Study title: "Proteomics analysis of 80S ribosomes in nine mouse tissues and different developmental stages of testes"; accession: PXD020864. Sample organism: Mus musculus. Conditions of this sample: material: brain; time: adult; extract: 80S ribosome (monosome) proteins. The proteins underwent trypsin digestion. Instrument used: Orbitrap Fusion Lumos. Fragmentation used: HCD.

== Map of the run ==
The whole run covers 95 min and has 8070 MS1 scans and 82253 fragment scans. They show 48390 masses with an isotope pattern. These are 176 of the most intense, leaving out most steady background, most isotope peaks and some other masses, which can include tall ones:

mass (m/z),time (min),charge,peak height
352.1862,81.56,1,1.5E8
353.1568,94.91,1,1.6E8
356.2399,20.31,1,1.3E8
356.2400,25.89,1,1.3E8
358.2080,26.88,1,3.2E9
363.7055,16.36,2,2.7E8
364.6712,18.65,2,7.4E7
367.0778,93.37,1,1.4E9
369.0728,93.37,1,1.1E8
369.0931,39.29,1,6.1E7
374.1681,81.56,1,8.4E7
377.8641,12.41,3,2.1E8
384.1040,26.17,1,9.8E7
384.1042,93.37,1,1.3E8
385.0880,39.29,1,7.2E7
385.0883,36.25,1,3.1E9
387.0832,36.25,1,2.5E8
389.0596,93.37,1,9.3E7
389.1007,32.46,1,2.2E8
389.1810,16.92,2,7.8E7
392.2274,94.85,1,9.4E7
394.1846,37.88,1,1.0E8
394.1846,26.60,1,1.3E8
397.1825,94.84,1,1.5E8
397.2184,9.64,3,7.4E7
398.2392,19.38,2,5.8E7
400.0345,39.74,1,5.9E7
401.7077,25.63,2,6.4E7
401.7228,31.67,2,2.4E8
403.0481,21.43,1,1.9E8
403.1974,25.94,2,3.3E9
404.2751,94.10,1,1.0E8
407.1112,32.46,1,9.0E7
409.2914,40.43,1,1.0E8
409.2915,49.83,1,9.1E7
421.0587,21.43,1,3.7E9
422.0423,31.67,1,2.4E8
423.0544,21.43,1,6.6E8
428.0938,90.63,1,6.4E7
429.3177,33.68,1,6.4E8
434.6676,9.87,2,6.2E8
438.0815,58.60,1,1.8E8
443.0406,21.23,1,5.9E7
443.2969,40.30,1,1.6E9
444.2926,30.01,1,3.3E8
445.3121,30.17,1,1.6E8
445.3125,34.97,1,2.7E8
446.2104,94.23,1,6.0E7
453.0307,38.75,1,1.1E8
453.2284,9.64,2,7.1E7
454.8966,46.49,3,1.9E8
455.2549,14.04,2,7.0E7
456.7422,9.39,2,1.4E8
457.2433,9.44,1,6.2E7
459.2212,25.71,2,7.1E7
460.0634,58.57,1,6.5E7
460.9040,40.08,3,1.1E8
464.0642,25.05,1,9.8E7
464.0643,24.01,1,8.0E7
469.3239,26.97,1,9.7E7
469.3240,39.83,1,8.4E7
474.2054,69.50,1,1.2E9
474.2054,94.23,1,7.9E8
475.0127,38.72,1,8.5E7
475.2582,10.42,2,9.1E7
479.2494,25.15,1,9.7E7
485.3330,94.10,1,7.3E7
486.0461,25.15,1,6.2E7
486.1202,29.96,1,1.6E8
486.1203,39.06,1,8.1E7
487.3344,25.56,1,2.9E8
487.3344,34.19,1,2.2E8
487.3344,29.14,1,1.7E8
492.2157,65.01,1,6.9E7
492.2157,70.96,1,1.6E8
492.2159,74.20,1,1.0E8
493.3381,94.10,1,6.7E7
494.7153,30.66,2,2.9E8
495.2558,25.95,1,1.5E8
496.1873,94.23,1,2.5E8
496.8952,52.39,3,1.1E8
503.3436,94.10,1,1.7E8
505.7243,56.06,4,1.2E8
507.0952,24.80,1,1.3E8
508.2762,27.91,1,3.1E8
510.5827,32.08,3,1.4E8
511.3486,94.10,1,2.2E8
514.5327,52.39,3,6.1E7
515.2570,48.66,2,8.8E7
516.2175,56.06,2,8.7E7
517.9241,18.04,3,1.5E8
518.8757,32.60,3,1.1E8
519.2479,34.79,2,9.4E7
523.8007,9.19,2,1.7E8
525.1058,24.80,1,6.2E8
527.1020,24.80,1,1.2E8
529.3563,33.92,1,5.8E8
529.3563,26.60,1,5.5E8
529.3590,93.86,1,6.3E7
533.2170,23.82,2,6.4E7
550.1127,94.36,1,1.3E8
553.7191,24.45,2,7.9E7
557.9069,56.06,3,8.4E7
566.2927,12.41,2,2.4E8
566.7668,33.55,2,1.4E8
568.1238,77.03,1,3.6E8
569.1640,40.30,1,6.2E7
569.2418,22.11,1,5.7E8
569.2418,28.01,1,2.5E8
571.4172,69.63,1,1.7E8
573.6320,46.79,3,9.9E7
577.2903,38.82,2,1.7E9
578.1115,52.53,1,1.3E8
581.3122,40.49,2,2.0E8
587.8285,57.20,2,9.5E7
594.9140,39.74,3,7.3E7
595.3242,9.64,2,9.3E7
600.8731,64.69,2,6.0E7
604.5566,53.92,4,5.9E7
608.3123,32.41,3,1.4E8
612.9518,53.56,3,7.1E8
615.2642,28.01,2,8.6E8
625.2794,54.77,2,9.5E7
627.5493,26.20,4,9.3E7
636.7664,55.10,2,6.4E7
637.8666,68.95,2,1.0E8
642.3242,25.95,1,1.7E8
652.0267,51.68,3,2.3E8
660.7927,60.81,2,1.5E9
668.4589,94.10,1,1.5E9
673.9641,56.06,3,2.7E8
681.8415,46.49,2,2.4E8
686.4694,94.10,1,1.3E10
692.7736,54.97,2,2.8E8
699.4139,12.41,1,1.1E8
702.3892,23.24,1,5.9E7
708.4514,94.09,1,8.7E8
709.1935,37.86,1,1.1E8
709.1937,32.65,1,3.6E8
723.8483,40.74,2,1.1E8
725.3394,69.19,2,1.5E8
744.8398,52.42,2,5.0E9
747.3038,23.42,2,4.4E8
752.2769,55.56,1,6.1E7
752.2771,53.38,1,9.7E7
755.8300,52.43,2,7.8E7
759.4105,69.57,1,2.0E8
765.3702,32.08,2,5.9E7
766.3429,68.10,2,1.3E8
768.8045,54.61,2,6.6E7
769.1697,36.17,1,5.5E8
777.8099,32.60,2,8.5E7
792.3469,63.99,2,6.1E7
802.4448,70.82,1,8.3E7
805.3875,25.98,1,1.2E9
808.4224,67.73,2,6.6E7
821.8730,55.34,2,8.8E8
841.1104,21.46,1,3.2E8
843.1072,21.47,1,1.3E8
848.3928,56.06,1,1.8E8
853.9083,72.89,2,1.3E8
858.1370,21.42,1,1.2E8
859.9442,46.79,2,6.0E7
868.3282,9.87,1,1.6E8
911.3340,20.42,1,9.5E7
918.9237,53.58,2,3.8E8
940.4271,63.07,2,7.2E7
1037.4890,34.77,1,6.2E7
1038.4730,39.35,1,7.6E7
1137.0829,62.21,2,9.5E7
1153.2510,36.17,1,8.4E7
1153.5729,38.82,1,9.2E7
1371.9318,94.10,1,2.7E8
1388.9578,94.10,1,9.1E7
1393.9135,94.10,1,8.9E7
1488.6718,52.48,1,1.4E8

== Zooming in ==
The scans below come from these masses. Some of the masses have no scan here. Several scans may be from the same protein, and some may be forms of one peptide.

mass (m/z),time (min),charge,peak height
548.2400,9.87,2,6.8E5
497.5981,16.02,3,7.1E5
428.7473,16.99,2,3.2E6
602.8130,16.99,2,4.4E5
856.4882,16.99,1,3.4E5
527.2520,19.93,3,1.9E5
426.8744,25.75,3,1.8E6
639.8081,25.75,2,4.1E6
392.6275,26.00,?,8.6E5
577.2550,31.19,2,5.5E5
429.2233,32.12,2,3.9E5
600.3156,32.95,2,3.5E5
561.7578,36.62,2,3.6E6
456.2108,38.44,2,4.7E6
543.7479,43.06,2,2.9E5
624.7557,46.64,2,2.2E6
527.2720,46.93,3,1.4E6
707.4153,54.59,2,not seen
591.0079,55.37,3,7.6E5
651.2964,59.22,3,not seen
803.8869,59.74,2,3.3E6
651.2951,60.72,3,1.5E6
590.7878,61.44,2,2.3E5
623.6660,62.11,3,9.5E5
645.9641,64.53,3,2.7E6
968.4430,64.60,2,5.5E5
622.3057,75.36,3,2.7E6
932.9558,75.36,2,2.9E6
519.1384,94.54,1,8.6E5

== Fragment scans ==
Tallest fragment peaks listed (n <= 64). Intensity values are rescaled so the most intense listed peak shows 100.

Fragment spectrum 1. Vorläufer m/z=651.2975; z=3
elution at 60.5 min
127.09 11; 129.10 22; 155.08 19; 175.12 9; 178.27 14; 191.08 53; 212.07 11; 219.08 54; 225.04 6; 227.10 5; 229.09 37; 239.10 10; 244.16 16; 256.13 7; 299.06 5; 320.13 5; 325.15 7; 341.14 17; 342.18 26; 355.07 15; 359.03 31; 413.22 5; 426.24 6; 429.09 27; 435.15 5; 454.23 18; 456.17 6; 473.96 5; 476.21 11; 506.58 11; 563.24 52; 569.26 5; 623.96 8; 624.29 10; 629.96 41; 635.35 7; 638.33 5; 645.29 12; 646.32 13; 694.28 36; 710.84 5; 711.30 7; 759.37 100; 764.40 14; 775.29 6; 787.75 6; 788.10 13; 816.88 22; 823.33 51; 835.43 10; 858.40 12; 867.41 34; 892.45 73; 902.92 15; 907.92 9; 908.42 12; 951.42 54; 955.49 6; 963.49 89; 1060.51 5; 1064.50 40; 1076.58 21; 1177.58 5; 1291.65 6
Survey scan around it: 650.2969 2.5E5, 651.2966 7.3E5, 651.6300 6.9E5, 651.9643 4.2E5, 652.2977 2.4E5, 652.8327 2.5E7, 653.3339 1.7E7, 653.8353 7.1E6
Call: M(+15.99)ATDPENIIKEMPMC(+57.02)R
Confidence in the match: high, 99%
Competing matches: none found
Protein: Synaptophysin (Syp, Q62277)
Annotation: 155.08 b2-CH4SO; 175.12 y1; 191.08 a2; 219.08 b2; 227.10 internal-PE; 256.13 b3-CH4SO; 320.13 b3; 341.14 internal-PEN; 435.15 b4; 454.23 internal-PENI; 456.17 internal-DPEN; 476.21 y7(2+); 563.24 y4; 629.96 precursor-CH4SO(3+); 645.29 precursor-H2O(3+); 646.32 y10(2+); 694.28 y5; 710.84 y11(2+); 759.37 y12(2+); 775.29 b7; 816.88 y13(2+); 823.33 y6; 858.40 y14-H2O(2+); 867.41 y14(2+); 902.92 y15(2+); 951.42 y7; 1064.50 y8; 1177.58 y9; 1291.65 y10

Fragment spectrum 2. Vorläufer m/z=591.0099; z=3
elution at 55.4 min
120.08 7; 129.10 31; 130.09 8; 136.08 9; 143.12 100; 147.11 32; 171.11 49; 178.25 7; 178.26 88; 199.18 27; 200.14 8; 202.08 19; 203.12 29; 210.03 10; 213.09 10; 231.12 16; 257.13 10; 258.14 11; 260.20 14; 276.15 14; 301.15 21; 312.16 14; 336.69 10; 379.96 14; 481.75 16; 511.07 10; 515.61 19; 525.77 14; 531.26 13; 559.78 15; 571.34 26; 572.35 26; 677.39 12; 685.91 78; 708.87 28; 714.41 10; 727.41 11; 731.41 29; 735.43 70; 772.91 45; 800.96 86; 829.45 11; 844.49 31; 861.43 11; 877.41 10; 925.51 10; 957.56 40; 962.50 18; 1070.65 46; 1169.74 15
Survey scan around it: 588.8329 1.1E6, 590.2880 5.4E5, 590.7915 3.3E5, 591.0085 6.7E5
Call: AVMVSNVLLINKVNEK
Confidence in the match: high, 99%
Competing matches: none found
Protein: Guanine deaminase (Gda, Q9R111)
Annotation: 129.10 y1-H2O; 130.09 y1-NH3; 143.12 a2; 147.11 y1; 171.11 b2; 202.08 internal-SN; 203.12 internal-VM-CO; 231.12 internal-VM; 258.14 y2-H2O; 276.15 y2; 301.15 internal-VSN; 677.39 y12-NH3(2+); 685.91 y12(2+); 731.41 y6; 735.43 y13(2+); 800.96 y14(2+); 844.49 y7; 957.56 y8; 1070.65 y9; 1169.74 y10

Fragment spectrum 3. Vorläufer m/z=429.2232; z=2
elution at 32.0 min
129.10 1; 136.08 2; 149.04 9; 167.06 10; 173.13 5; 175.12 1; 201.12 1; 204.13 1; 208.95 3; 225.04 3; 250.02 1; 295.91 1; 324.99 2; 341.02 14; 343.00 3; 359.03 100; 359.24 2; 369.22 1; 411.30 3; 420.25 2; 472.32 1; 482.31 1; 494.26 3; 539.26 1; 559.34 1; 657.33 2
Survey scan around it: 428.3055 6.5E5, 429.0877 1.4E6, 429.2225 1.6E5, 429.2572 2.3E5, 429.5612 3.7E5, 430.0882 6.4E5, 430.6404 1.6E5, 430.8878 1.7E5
Call: SLYPSYK
Confidence in the match: fairly high, 90%
Competing matches: none found
Protein: Guanine deaminase (Gda, Q9R111)
Annotation: 129.10 y1-H2O; 136.08 Y immonium; 173.13 a2; 201.12 b2; 494.26 y4; 657.33 y5

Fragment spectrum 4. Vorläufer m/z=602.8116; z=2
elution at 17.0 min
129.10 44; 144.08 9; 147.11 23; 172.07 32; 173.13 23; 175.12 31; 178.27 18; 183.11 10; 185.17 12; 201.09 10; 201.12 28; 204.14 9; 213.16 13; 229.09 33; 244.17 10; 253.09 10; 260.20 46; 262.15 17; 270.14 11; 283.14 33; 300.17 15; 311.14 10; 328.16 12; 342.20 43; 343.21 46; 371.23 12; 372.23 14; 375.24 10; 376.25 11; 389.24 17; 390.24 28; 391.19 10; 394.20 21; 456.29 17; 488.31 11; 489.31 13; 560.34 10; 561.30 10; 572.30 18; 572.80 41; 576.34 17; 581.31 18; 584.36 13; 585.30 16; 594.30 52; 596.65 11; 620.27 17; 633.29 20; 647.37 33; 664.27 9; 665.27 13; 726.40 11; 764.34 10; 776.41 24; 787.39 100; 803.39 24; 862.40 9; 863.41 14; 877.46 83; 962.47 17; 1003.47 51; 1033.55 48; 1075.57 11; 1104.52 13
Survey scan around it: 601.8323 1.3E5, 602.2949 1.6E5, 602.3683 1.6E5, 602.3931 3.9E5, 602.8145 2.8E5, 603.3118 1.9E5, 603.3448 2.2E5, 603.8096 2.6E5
Call: (+43.01)-QGVTEAAEKTK
Confidence in the match: fairly high, 85%
Competing matches: none found
Protein: Beta-synuclein (Sncb, Q91ZZ3) (or a close relative)
Annotation: 129.10 y1-H2O; 144.08 a1; 147.11 y1; 172.07 b1; 229.09 b2; 300.17 a3; 311.14 b3-NH3; 328.16 b3; 376.25 y3; 576.34 y5; 594.30 precursor-NH3(2+); 647.37 y6; 776.41 y7; 877.46 y8; 1033.55 y10

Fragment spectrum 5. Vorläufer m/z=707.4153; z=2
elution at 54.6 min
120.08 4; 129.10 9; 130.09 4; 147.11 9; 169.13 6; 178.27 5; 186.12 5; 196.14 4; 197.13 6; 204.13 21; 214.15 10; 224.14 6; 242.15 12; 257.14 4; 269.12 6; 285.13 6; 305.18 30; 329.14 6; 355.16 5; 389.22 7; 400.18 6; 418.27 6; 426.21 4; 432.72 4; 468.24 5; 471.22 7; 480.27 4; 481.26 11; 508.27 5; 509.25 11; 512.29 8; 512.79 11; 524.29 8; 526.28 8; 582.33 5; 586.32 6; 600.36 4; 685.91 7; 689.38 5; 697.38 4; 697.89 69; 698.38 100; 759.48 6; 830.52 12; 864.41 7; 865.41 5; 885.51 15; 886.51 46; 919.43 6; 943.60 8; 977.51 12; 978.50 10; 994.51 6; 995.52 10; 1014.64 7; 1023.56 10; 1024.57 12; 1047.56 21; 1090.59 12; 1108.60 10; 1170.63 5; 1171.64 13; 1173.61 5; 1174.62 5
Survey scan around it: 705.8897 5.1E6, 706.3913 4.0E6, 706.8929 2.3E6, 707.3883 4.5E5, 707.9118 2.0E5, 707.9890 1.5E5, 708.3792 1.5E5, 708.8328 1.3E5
Call: DVNAAIAAIKTK(+43.01)R
Confidence in the match: very low, 25%
Competing matches: DVNAAIAAIK(+43.01)TKR - very low, 10%
Localization is not certain.
Protein: Tubulin alpha-4A chain (Tuba4a, P68368), if the peptide is right
Annotation (best match): 329.14 b3; 400.18 b4; 471.22 b5; 600.36 y11(2+); 759.48 y6; 830.52 y7; 943.60 y8; 1014.64 y9

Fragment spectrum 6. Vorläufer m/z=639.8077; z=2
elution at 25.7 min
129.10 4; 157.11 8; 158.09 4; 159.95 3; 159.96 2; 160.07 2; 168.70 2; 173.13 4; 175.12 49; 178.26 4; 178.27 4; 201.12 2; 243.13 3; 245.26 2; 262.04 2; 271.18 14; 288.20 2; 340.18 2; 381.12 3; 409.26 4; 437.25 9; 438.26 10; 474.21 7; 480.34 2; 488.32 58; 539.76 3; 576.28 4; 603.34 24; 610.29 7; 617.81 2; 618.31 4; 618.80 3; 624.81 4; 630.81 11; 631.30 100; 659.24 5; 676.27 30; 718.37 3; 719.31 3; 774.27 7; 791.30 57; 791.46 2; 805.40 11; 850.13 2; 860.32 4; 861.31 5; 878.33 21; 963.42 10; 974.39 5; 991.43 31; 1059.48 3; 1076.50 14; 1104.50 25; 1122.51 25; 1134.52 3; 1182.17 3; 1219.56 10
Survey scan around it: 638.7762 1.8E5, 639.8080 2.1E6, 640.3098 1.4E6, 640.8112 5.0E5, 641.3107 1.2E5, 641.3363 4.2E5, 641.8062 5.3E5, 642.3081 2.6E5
Call: RMGESDDSILR
Confidence in the match: high, 99%
Competing matches: none found
Protein: Small ribosomal subunit protein eS21 (Rps21, Q9CQR2)
Annotation: 157.11 y1-H2O; 158.09 y1-NH3; 173.13 internal-SI-CO; 175.12 y1; 201.12 internal-SI; 271.18 y2-NH3; 288.20 y2; 474.21 b4; 488.32 y4; 603.34 y5; 630.81 precursor-H2O(2+); 631.30 precursor-NH3(2+); 659.24 b6-NH3; 676.27 b6; 718.37 y6; 774.27 b7-NH3; 791.30 b7; 805.40 y7; 860.32 b8-H2O; 861.31 b8-NH3; 878.33 b8; 974.39 b9-NH3; 1076.50 a10; 1104.50 b10; 1122.51 y10

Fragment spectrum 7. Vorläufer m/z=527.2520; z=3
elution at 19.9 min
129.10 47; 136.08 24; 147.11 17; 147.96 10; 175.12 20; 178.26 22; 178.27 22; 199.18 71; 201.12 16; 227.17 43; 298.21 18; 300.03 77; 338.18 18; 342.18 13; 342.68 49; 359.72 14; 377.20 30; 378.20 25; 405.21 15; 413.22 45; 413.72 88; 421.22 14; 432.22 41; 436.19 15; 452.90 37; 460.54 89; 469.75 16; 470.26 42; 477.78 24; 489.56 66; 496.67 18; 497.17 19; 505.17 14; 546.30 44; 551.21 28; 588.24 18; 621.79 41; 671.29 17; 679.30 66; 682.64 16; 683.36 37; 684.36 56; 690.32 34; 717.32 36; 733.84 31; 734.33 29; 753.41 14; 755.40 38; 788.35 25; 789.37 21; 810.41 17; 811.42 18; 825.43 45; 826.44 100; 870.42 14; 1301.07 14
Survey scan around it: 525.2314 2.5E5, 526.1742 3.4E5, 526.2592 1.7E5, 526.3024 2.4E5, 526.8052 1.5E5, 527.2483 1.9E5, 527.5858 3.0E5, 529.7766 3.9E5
Call: LSHYTDAIKDC(+57.02)EK
Confidence in the match: high, 99%
Competing matches: none found
Protein: Small glutamine-rich tetratricopeptide repeat-containing protein beta (Sgtb, Q8VD33)
Annotation: 129.10 y1-H2O; 136.08 Y immonium; 147.11 y1; 201.12 b2; 338.18 b3; 432.22 y7(2+); 436.19 y3; 460.54 y11(3+); 489.56 y12(3+); 551.21 y4; 621.79 y10(2+); 679.30 y5; 690.32 y11(2+); 717.32 b6; 733.84 y12(2+); 788.35 b7

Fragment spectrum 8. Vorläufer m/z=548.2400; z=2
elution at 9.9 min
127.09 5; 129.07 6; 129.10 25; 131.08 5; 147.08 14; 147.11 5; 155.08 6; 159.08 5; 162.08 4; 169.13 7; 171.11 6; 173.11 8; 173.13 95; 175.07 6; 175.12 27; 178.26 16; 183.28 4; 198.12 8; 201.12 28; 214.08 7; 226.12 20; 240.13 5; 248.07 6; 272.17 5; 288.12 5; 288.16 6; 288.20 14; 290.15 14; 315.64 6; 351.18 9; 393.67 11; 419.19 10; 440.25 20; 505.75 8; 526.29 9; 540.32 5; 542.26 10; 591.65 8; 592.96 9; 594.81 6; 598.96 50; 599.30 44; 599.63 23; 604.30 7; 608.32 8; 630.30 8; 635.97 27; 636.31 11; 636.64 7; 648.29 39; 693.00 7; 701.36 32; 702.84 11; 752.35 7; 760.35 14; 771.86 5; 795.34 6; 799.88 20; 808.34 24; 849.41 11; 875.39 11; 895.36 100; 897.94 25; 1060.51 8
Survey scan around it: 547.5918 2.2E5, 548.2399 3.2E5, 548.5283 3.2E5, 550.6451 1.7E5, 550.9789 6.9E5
Call: SLSC(+57.02)TQEDR
Confidence in the match: high, 99%
Competing matches: none found
Protein: Sodium/hydrogen exchanger 7 (Slc9a7, Q8BLV3)
Annotation: 173.13 a2; 175.12 y1; 201.12 b2; 288.16 b3; 290.15 y2; 315.64 y5-H2O(2+); 419.19 y3; 895.36 y7

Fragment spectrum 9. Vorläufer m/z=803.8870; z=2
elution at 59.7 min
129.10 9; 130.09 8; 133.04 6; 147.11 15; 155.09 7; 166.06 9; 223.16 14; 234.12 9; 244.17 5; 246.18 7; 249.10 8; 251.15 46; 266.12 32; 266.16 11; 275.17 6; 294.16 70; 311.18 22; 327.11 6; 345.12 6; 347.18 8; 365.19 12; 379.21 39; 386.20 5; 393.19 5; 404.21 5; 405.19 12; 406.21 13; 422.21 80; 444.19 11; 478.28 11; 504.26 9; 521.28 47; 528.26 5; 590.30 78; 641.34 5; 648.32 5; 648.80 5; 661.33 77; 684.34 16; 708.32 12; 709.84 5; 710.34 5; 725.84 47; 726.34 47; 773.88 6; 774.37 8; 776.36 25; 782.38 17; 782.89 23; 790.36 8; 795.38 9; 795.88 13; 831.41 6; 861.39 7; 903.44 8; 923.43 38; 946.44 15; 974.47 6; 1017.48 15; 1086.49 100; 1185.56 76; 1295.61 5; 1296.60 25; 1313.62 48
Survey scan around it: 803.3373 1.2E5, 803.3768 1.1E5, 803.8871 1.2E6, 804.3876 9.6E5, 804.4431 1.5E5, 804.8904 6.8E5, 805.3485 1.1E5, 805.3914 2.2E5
Call: (+43.01)-LHQVYFDAPSC(+57.02)VK
Confidence in the match: fairly high, 85%
Competing matches: none found
Protein: Synaptophysin (Syp, Q62277)
Annotation: 129.10 a1; 130.09 y1-NH3; 133.04 C(cam) immonium; 147.11 y1; 246.18 y2; 266.12 internal-HQ; 266.16 a2; 294.16 b2; 327.11 internal-PSC(+57.02)-H2O; 345.12 internal-PSC(+57.02); 365.19 internal-HQV; 405.19 b3-NH3; 406.21 y3; 422.21 b3; 444.19 internal-PSC(+57.02)V; 504.26 b4-NH3; 521.28 b4; 528.26 internal-HQVY; 590.30 y5; 648.80 y11-NH3(2+); 661.33 y6; 684.34 b5; 725.84 y12(2+); 726.34 y12(2+) iso1; 776.36 y7; 795.38 precursor-NH3(2+); 795.88 precursor-NH3(2+) iso1; 831.41 b6; 923.43 y8; 946.44 b7; 1017.48 b8; 1086.49 y9; 1185.56 y10; 1295.61 y11-H2O; 1296.60 y11-NH3; 1313.62 y11

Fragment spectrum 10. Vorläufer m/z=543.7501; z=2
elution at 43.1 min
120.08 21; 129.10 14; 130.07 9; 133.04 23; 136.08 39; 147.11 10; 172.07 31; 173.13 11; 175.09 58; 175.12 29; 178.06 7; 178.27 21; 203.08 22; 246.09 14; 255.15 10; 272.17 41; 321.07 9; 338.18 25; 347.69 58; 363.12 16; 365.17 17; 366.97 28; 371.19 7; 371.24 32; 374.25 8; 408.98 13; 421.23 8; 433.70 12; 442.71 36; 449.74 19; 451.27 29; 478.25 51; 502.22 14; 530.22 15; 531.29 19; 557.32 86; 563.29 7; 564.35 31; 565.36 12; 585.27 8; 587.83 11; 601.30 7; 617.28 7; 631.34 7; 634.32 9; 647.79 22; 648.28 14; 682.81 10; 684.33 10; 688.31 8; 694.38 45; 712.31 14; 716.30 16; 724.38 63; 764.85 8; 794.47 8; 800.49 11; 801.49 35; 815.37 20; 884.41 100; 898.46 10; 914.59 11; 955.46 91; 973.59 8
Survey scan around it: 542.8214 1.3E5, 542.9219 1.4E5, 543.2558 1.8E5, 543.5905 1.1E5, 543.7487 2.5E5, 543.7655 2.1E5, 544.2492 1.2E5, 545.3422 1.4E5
Call: MAC(+57.02)C(+57.02)LLYR
Confidence in the match: high, 99%
Competing matches: none found
Protein: Tubulin alpha-4A chain (Tuba4a, P68368) (or a close relative)
Annotation: 133.04 C(cam) immonium; 136.08 Y immonium; 175.09 a2; 175.12 y1; 203.08 b2; 338.18 y2; 363.12 b3; 442.71 y6(2+); 451.27 y3; 564.35 y4; 724.38 y5; 884.41 y6

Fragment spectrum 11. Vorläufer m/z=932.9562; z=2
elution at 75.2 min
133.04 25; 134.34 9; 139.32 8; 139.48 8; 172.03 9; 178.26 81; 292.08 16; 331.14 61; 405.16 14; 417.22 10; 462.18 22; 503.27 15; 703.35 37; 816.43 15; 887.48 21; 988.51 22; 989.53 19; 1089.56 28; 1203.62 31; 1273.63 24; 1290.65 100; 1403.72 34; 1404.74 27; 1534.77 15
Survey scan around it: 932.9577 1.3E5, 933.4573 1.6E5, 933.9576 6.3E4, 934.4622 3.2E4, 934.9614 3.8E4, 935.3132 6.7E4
Call: AVC(+57.02)MLSNTTAIAEAWAR
Confidence in the match: high, 99%
Competing matches: none found
Protein: Tubulin alpha-4A chain (Tuba4a, P68368) (or a close relative)
Annotation: 133.04 C(cam) immonium; 292.08 internal-C(+57.02)M; 331.14 b3; 405.16 internal-C(+57.02)ML; 462.18 b4; 503.27 y4; 703.35 y6; 816.43 y7; 887.48 y8; 988.51 y9; 1089.56 y10; 1203.62 y11; 1273.63 y12-NH3; 1290.65 y12; 1403.72 y13; 1534.77 y14

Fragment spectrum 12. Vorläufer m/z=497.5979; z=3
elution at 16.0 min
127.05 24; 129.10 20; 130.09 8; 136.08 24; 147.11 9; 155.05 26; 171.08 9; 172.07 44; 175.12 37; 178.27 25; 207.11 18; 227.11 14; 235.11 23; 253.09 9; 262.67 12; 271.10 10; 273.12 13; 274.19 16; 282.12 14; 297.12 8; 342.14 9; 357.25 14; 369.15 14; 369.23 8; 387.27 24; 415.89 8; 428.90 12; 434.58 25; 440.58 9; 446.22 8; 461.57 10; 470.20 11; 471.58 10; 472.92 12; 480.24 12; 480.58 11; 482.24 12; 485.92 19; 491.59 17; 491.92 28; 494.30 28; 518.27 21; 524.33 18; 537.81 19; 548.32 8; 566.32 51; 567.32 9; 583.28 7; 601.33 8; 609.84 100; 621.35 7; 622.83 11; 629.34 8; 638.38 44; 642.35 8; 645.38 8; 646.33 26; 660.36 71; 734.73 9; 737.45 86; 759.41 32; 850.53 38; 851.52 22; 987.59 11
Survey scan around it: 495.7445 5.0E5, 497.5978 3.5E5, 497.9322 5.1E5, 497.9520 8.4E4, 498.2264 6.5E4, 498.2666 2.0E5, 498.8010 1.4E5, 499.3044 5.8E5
Call: GNTSGSHIVNHLVR
Confidence in the match: high, 99%
Competing matches: none found
Protein: Regulator of nonsense transcripts 1 (Upf1, Q9EPU0)
Annotation: 155.05 b2-NH3; 172.07 b2; 175.12 y1; 262.67 y4(2+); 273.12 b3; 274.19 y2; 282.12 internal-GSH; 342.14 b4-H2O; 369.15 internal-SGSH; 369.23 y6(2+); 387.27 y3; 440.58 y12(3+); 491.59 precursor-H2O(3+); 491.92 precursor-NH3(3+); 494.30 y8(2+); 524.33 y4; 537.81 y9(2+); 566.32 y10(2+); 601.33 y11-NH3(2+); 609.84 y11(2+); 621.35 y5-NH3; 638.38 y5; 660.36 y12(2+); 737.45 y6; 850.53 y7; 987.59 y8

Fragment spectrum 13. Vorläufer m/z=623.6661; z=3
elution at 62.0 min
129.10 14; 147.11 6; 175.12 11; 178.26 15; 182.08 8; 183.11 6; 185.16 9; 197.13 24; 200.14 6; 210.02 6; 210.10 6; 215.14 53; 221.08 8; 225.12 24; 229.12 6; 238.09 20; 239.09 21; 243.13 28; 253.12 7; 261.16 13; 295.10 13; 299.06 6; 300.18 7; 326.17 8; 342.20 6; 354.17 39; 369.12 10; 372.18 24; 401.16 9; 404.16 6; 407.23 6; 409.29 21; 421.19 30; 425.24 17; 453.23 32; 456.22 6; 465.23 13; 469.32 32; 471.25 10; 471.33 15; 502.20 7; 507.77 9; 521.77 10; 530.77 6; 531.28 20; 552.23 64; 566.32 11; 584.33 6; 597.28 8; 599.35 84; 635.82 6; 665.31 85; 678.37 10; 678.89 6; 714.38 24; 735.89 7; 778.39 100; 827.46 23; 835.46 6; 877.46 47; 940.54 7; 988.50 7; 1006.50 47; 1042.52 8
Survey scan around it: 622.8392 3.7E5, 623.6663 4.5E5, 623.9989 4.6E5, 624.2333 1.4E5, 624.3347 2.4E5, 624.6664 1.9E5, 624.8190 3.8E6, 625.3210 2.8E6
Call: (+43.01)-GHYTIGKEIIDPVLDR
Confidence in the match: medium, 70%
Competing matches: none found
Protein: Tubulin alpha-4A chain (Tuba4a, P68368), if the peptide is right
Annotation: 175.12 y1; 210.10 a2; 238.09 b2; 300.18 y5(2+); 326.17 internal-IDP; 401.16 b3; 425.24 internal-IDPV; 456.22 b8-H2O(2+); 465.23 b8(2+); 471.25 internal-EIID; 502.20 b4; 521.77 b9(2+); 597.28 b5-H2O; 599.35 y5; 635.82 b11(2+); 714.38 y6; 827.46 y7

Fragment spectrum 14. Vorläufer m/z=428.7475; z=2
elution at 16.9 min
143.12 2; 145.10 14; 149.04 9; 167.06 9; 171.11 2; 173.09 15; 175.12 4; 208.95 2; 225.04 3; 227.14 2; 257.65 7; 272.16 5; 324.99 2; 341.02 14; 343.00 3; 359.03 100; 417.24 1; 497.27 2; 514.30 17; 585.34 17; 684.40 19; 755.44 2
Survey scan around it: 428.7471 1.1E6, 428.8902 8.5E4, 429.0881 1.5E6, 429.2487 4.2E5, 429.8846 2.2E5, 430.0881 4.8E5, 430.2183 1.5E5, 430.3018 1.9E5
Call: TAVAPIER
Confidence in the match: high, 99%
Competing matches: none found
Protein: ADP/ATP translocase 1 (Slc25a4, P48962) (or a close relative)
Annotation: 143.12 internal-AV-CO; 145.10 a2; 171.11 internal-AV; 173.09 b2; 175.12 y1; 257.65 y4(2+); 272.16 b3; 417.24 y3; 497.27 y4-NH3; 514.30 y4; 585.34 y5; 684.40 y6; 755.44 y7

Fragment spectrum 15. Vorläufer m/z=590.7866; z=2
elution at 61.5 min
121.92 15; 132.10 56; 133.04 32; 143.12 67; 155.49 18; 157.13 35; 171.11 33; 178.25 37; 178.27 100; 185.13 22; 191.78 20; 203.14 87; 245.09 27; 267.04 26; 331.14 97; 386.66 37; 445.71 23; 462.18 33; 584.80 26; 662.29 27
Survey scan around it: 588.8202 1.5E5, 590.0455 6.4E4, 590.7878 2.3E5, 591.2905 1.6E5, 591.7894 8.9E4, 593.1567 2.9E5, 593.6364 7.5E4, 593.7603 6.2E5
Relative to scan 11, the neutral mass is about 684.34 Da lighter. The peaks in common include that scan's b3 and b4. Shifted by that mass: scan 11's y8 to 203.14 (y2 here).
Call: AVC(+57.02)MLSNTTAI
Confidence in the match: high, 99%
Competing matches: none found
Protein: Tubulin alpha-4A chain (Tuba4a, P68368) (or a close relative)
Annotation: 132.10 y1; 133.04 C(cam) immonium; 143.12 a2; 171.11 b2; 185.13 y2-H2O; 203.14 y2; 331.14 b3; 462.18 b4; 662.29 b6

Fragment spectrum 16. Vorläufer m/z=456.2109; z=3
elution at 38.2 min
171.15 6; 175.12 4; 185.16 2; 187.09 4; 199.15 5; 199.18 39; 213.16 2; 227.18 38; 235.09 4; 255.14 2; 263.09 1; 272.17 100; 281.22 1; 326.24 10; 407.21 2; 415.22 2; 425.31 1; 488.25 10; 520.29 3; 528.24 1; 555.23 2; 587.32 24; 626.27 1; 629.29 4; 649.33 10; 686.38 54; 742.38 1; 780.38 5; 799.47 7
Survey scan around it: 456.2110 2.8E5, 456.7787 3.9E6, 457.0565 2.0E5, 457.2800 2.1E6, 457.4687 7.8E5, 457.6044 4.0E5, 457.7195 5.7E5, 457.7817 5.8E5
Call: none found
Seems to contain ions of: LLVVTDPR (2+, m/z 456.78): 175.12 y1; 227.18 b2; 272.17 y2; 326.24 b3; 425.31 b4; 488.25 y4; 587.32 y5; 686.38 y6; 799.47 y7

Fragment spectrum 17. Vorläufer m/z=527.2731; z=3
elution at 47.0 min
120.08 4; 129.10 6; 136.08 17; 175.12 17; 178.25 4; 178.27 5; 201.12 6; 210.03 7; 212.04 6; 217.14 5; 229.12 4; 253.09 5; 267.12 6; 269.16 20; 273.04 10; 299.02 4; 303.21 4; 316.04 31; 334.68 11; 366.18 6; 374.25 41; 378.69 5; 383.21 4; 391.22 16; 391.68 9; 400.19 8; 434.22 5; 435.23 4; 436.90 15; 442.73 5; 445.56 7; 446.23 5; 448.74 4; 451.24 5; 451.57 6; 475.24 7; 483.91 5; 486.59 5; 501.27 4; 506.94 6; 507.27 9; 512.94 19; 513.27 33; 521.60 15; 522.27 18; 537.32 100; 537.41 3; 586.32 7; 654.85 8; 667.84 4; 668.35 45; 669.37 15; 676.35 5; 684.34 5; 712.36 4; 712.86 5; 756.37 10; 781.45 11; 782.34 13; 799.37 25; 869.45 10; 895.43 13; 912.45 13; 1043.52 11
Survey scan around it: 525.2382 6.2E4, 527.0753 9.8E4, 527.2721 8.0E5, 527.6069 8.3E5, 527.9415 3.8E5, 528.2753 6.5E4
Call: (+43.01)-LDHKFDLMYAKR
Confidence in the match: medium, 75%
Competing matches: LDHK(+43.01)FDLMYAKR - very low, 15%
Localization is not certain.
Protein: Tubulin alpha-4A chain (Tuba4a, P68368) (or a close relative)
Annotation (best match): 120.08 F immonium; 129.10 a1; 136.08 Y immonium; 175.12 y1; 201.12 internal-DL-CO; 229.12 internal-DL; 253.09 internal-DH; 269.16 y4(2+); 303.21 y2; 334.68 y5(2+); 374.25 y3; 391.22 y6(2+); 391.68 b6-NH3(2+); 400.19 b6(2+); 436.90 y10(3+); 448.74 y7(2+); 475.24 y11(3+); 513.27 y8-H2O(2+); 521.60 precursor-NH3(3+); 522.27 y8(2+); 537.32 y4; 586.32 y9(2+); 654.85 y10(2+); 668.35 y5; 684.34 b5; 712.36 y11(2+); 712.86 y11(2+) iso1; 781.45 y6; 782.34 b6-NH3; 799.37 b6; 895.43 b7-NH3; 912.45 b7; 1043.52 y8

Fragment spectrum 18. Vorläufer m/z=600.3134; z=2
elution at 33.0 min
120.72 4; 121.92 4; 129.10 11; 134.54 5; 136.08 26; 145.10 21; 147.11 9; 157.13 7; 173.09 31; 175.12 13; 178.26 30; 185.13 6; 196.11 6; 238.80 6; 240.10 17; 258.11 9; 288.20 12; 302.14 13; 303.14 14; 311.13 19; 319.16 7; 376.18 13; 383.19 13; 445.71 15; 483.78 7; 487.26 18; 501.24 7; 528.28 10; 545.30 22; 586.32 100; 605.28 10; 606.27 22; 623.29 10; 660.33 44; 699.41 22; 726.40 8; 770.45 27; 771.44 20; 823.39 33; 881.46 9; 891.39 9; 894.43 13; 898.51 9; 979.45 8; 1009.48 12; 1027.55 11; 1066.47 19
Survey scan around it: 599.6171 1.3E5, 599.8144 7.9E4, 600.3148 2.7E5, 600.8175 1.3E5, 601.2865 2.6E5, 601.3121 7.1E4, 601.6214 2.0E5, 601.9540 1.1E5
Call: TAEQALPLGN(+0.98)GK
Confidence in the match: fairly high, 90%
Competing matches: none found
Protein: Sodium- and chloride-dependent GABA transporter 3 (Slc6a11, P31650)
Annotation: 129.10 y1-H2O; 145.10 a2; 147.11 y1; 173.09 b2; 302.14 b3; 319.16 y3; 376.18 y4; 383.19 internal-PLGN(+0.98); 586.32 y6; 699.41 y7; 770.45 y8; 881.46 b9; 898.51 y9; 1027.55 y10

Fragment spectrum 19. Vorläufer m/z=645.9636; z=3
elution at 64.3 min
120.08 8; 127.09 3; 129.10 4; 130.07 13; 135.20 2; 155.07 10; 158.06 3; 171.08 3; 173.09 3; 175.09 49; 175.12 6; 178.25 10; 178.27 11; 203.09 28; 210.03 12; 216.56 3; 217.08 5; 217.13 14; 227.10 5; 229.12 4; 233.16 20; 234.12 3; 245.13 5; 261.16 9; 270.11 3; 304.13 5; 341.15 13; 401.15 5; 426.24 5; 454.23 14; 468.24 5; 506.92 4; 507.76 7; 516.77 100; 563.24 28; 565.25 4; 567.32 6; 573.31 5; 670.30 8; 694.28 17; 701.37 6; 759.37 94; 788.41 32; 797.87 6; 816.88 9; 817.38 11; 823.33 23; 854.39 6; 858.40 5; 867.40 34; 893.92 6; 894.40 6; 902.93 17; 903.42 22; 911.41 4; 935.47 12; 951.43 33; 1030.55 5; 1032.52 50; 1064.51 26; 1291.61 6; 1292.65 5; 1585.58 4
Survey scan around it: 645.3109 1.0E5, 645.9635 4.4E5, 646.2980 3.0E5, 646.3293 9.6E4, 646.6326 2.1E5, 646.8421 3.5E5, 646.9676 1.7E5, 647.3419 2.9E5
Compared with scan 1, the neutral mass is about 16.00 Da lighter. Shared peaks include scan 1's y5, y6, y7, y8, y12(2+), y13(2+), y14(2+) and y15(2+). Moved by the same mass: scan 1's b2 to 203.09, b3 to 304.13.
Call: MATDPENIIKEMPMC(+57.02)R
Confidence in the match: high, 99%
Competing matches: none found
Protein: Synaptophysin (Syp, Q62277)
Annotation: 173.09 internal-AT; 175.09 a2; 175.12 y1; 203.09 b2; 217.08 internal-TD; 227.10 internal-PE; 304.13 b3; 341.15 internal-PEN; 401.15 b4-H2O; 454.23 internal-PENI; 563.24 y4; 567.32 internal-PENII; 694.28 y5; 759.37 y12(2+); 816.88 y13(2+); 817.38 y13(2+) iso1; 823.33 y6; 858.40 y14-H2O(2+); 867.40 y14(2+); 893.92 y15-H2O(2+); 894.40 y15-NH3(2+); 902.93 y15(2+); 951.43 y7; 1064.51 y8

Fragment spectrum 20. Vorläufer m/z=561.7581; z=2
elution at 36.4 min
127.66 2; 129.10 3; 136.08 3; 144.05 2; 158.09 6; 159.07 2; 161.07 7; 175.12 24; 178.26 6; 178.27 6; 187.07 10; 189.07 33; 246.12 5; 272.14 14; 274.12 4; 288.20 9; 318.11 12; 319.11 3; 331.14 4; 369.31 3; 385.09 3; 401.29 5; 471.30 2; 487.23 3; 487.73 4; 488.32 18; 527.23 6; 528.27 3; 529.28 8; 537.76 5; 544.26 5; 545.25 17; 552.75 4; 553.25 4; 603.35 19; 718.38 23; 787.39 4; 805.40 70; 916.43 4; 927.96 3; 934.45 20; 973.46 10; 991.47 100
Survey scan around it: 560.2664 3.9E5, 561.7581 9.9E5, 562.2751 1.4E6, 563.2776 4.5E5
Relative to scan 6, this peptide measures about 156.10 Da lighter. Recurring here: that scan's y1, y2, y4, y5, y6 and y7. Moved by the same mass: scan 6's b4 to 318.11 (b3 here).
Call: MGESDDSILR
Confidence in the match: high, 99%
Competing matches: none found
Protein: Small ribosomal subunit protein eS21 (Rps21, Q9CQR2)
Annotation: 158.09 y1-NH3; 161.07 a2; 175.12 y1; 187.07 internal-GE; 189.07 b2; 288.20 y2; 318.11 b3; 401.29 y3; 487.23 y9-H2O(2+); 487.73 y9-NH3(2+); 488.32 y4; 552.75 precursor-H2O(2+); 553.25 precursor-NH3(2+); 603.35 y5; 718.38 y6; 787.39 y7-H2O; 805.40 y7; 916.43 y8-H2O; 934.45 y8; 973.46 y9-H2O; 991.47 y9

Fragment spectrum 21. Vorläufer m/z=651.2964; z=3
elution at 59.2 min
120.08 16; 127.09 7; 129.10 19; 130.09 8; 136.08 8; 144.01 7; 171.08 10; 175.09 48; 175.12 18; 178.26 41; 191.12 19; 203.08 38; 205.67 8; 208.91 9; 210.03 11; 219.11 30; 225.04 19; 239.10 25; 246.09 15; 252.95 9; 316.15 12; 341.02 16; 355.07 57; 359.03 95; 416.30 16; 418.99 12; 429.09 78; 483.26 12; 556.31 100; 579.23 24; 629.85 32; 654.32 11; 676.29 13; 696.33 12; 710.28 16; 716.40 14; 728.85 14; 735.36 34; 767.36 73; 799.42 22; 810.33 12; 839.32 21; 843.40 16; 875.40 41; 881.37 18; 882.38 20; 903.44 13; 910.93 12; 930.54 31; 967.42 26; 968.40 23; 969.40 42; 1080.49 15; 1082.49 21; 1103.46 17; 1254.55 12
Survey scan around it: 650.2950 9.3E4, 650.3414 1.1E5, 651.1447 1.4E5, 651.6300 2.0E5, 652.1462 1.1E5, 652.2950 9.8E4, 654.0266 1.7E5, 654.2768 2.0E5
Relative to scan 19, the neutral mass is about 16.00 Da heavier. Shared peaks include that scan's b2 and y1. Moved by the same mass: that scan's y4 to 579.23, y5 to 710.28, y6 to 839.32, y7 to 967.42, y8 to 1080.49.
Call: MATDPENIIKEMPM(+15.99)C(+57.02)R
Confidence in the match: fairly high, 95%
Competing matches: none found
Protein: Synaptophysin (Syp, Q62277)
Annotation: 175.09 a2; 175.12 y1; 203.08 b2; 579.23 y4; 654.32 y10(2+); 710.28 y5; 735.36 y12-CH4SO(2+); 767.36 y12(2+); 839.32 y6; 843.40 y14-CH4SO(2+); 875.40 y14(2+); 910.93 y15(2+); 967.42 y7; 1080.49 y8

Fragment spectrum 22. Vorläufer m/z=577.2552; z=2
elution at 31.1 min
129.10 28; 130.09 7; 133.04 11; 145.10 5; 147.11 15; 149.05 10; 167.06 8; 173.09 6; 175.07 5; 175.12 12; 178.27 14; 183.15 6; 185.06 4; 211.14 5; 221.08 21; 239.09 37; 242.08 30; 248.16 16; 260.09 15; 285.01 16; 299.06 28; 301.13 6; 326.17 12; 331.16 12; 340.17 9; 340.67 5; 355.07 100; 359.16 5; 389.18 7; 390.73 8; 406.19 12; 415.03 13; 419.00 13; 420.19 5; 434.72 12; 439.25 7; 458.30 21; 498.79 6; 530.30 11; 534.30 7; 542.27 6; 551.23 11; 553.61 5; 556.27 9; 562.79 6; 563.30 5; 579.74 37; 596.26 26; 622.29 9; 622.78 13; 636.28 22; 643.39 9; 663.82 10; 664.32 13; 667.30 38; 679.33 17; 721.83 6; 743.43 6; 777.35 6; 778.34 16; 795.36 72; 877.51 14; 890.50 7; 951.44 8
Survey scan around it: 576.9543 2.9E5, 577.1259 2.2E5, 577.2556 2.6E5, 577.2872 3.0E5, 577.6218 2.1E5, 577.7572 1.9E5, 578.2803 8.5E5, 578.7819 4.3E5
Call: DSGVQAC(+57.02)FNR
Confidence in the match: high, 99%
Competing matches: none found
Protein: Guanine nucleotide-binding protein G(i) subunit alpha-1 (Gnai1, B2RSH2)
Annotation: 133.04 C(cam) immonium; 175.07 a2; 175.12 y1; 185.06 b2-H2O; 242.08 b3-H2O; 260.09 b3; 331.16 a4; 359.16 b4; 596.26 y4; 667.30 y5; 795.36 y6; 951.44 y8

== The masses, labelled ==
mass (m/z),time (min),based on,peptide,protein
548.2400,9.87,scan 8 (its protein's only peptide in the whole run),SLSC(+57.02)TQEDR,Slc9a7 (rests on one peptide)
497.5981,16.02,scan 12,GNTSGSHIVNHLVR,Upf1
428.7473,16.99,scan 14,TAVAPIER,Slc25a4 (or a close relative)
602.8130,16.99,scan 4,(+43.01)-QGVTEAAEKTK,Sncb (or a close relative)
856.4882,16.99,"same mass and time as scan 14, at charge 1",TAVAPIER,Slc25a4 (or a close relative)
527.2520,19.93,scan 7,LSHYTDAIKDC(+57.02)EK,Sgtb
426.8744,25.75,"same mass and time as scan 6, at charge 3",RMGESDDSILR,Rps21
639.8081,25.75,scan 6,RMGESDDSILR,Rps21
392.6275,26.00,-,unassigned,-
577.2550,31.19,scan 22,DSGVQAC(+57.02)FNR,Gnai1
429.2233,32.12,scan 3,SLYPSYK,Gda
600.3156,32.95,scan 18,TAEQALPLGN(+0.98)GK,Slc6a11
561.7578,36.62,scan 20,MGESDDSILR,Rps21
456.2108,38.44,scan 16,unassigned,-
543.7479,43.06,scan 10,MAC(+57.02)C(+57.02)LLYR,Tuba4a (or a close relative)
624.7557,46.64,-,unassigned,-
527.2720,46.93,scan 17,(+43.01)-LDHKFDLMYAKR (site uncertain),Tuba4a (or a close relative)
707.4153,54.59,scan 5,DVNAAIAAIKTK(+43.01)R (only a guess),"Tuba4a, if the peptide is right"
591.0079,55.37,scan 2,AVMVSNVLLINKVNEK,Gda
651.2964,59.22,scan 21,MATDPENIIKEMPM(+15.99)C(+57.02)R,Syp
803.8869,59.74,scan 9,(+43.01)-LHQVYFDAPSC(+57.02)VK,Syp
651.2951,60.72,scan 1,M(+15.99)ATDPENIIKEMPMC(+57.02)R,Syp
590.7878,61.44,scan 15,AVC(+57.02)MLSNTTAI,Tuba4a (or a close relative)
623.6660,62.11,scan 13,(+43.01)-GHYTIGKEIIDPVLDR (uncertain),"Tuba4a, if the peptide is right"
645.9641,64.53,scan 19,MATDPENIIKEMPMC(+57.02)R,Syp
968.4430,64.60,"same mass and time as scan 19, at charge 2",MATDPENIIKEMPMC(+57.02)R,Syp
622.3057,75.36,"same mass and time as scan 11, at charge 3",AVC(+57.02)MLSNTTAIAEAWAR,Tuba4a (or a close relative)
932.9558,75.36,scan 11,AVC(+57.02)MLSNTTAIAEAWAR,Tuba4a (or a close relative)
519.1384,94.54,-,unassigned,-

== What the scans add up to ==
- Scans 1, 9, 19 and 21: 2 peptides of Synaptophysin (Syp, Q62277). These scans cover residues 77-89 and 170-185 of its 314 residues.
- Scans 2 and 3: 2 peptides of Guanine deaminase (Gda, Q9R111). These scans cover residues 253-259 and 346-361 of its 454 residues.
- Scans 6 and 20: 2 peptides of Small ribosomal subunit protein eS21 (Rps21, Q9CQR2). These scans cover residues 61-71 of its 83 residues.
- Scans 10, 11, 15 and 17: 4 peptides of Tubulin alpha-4A chain (Tuba4a, P68368). These scans cover residues 313-320 and 374-402 of its 448 residues. Each could also come from a close relative. Scans 5 and 13 may belong here too.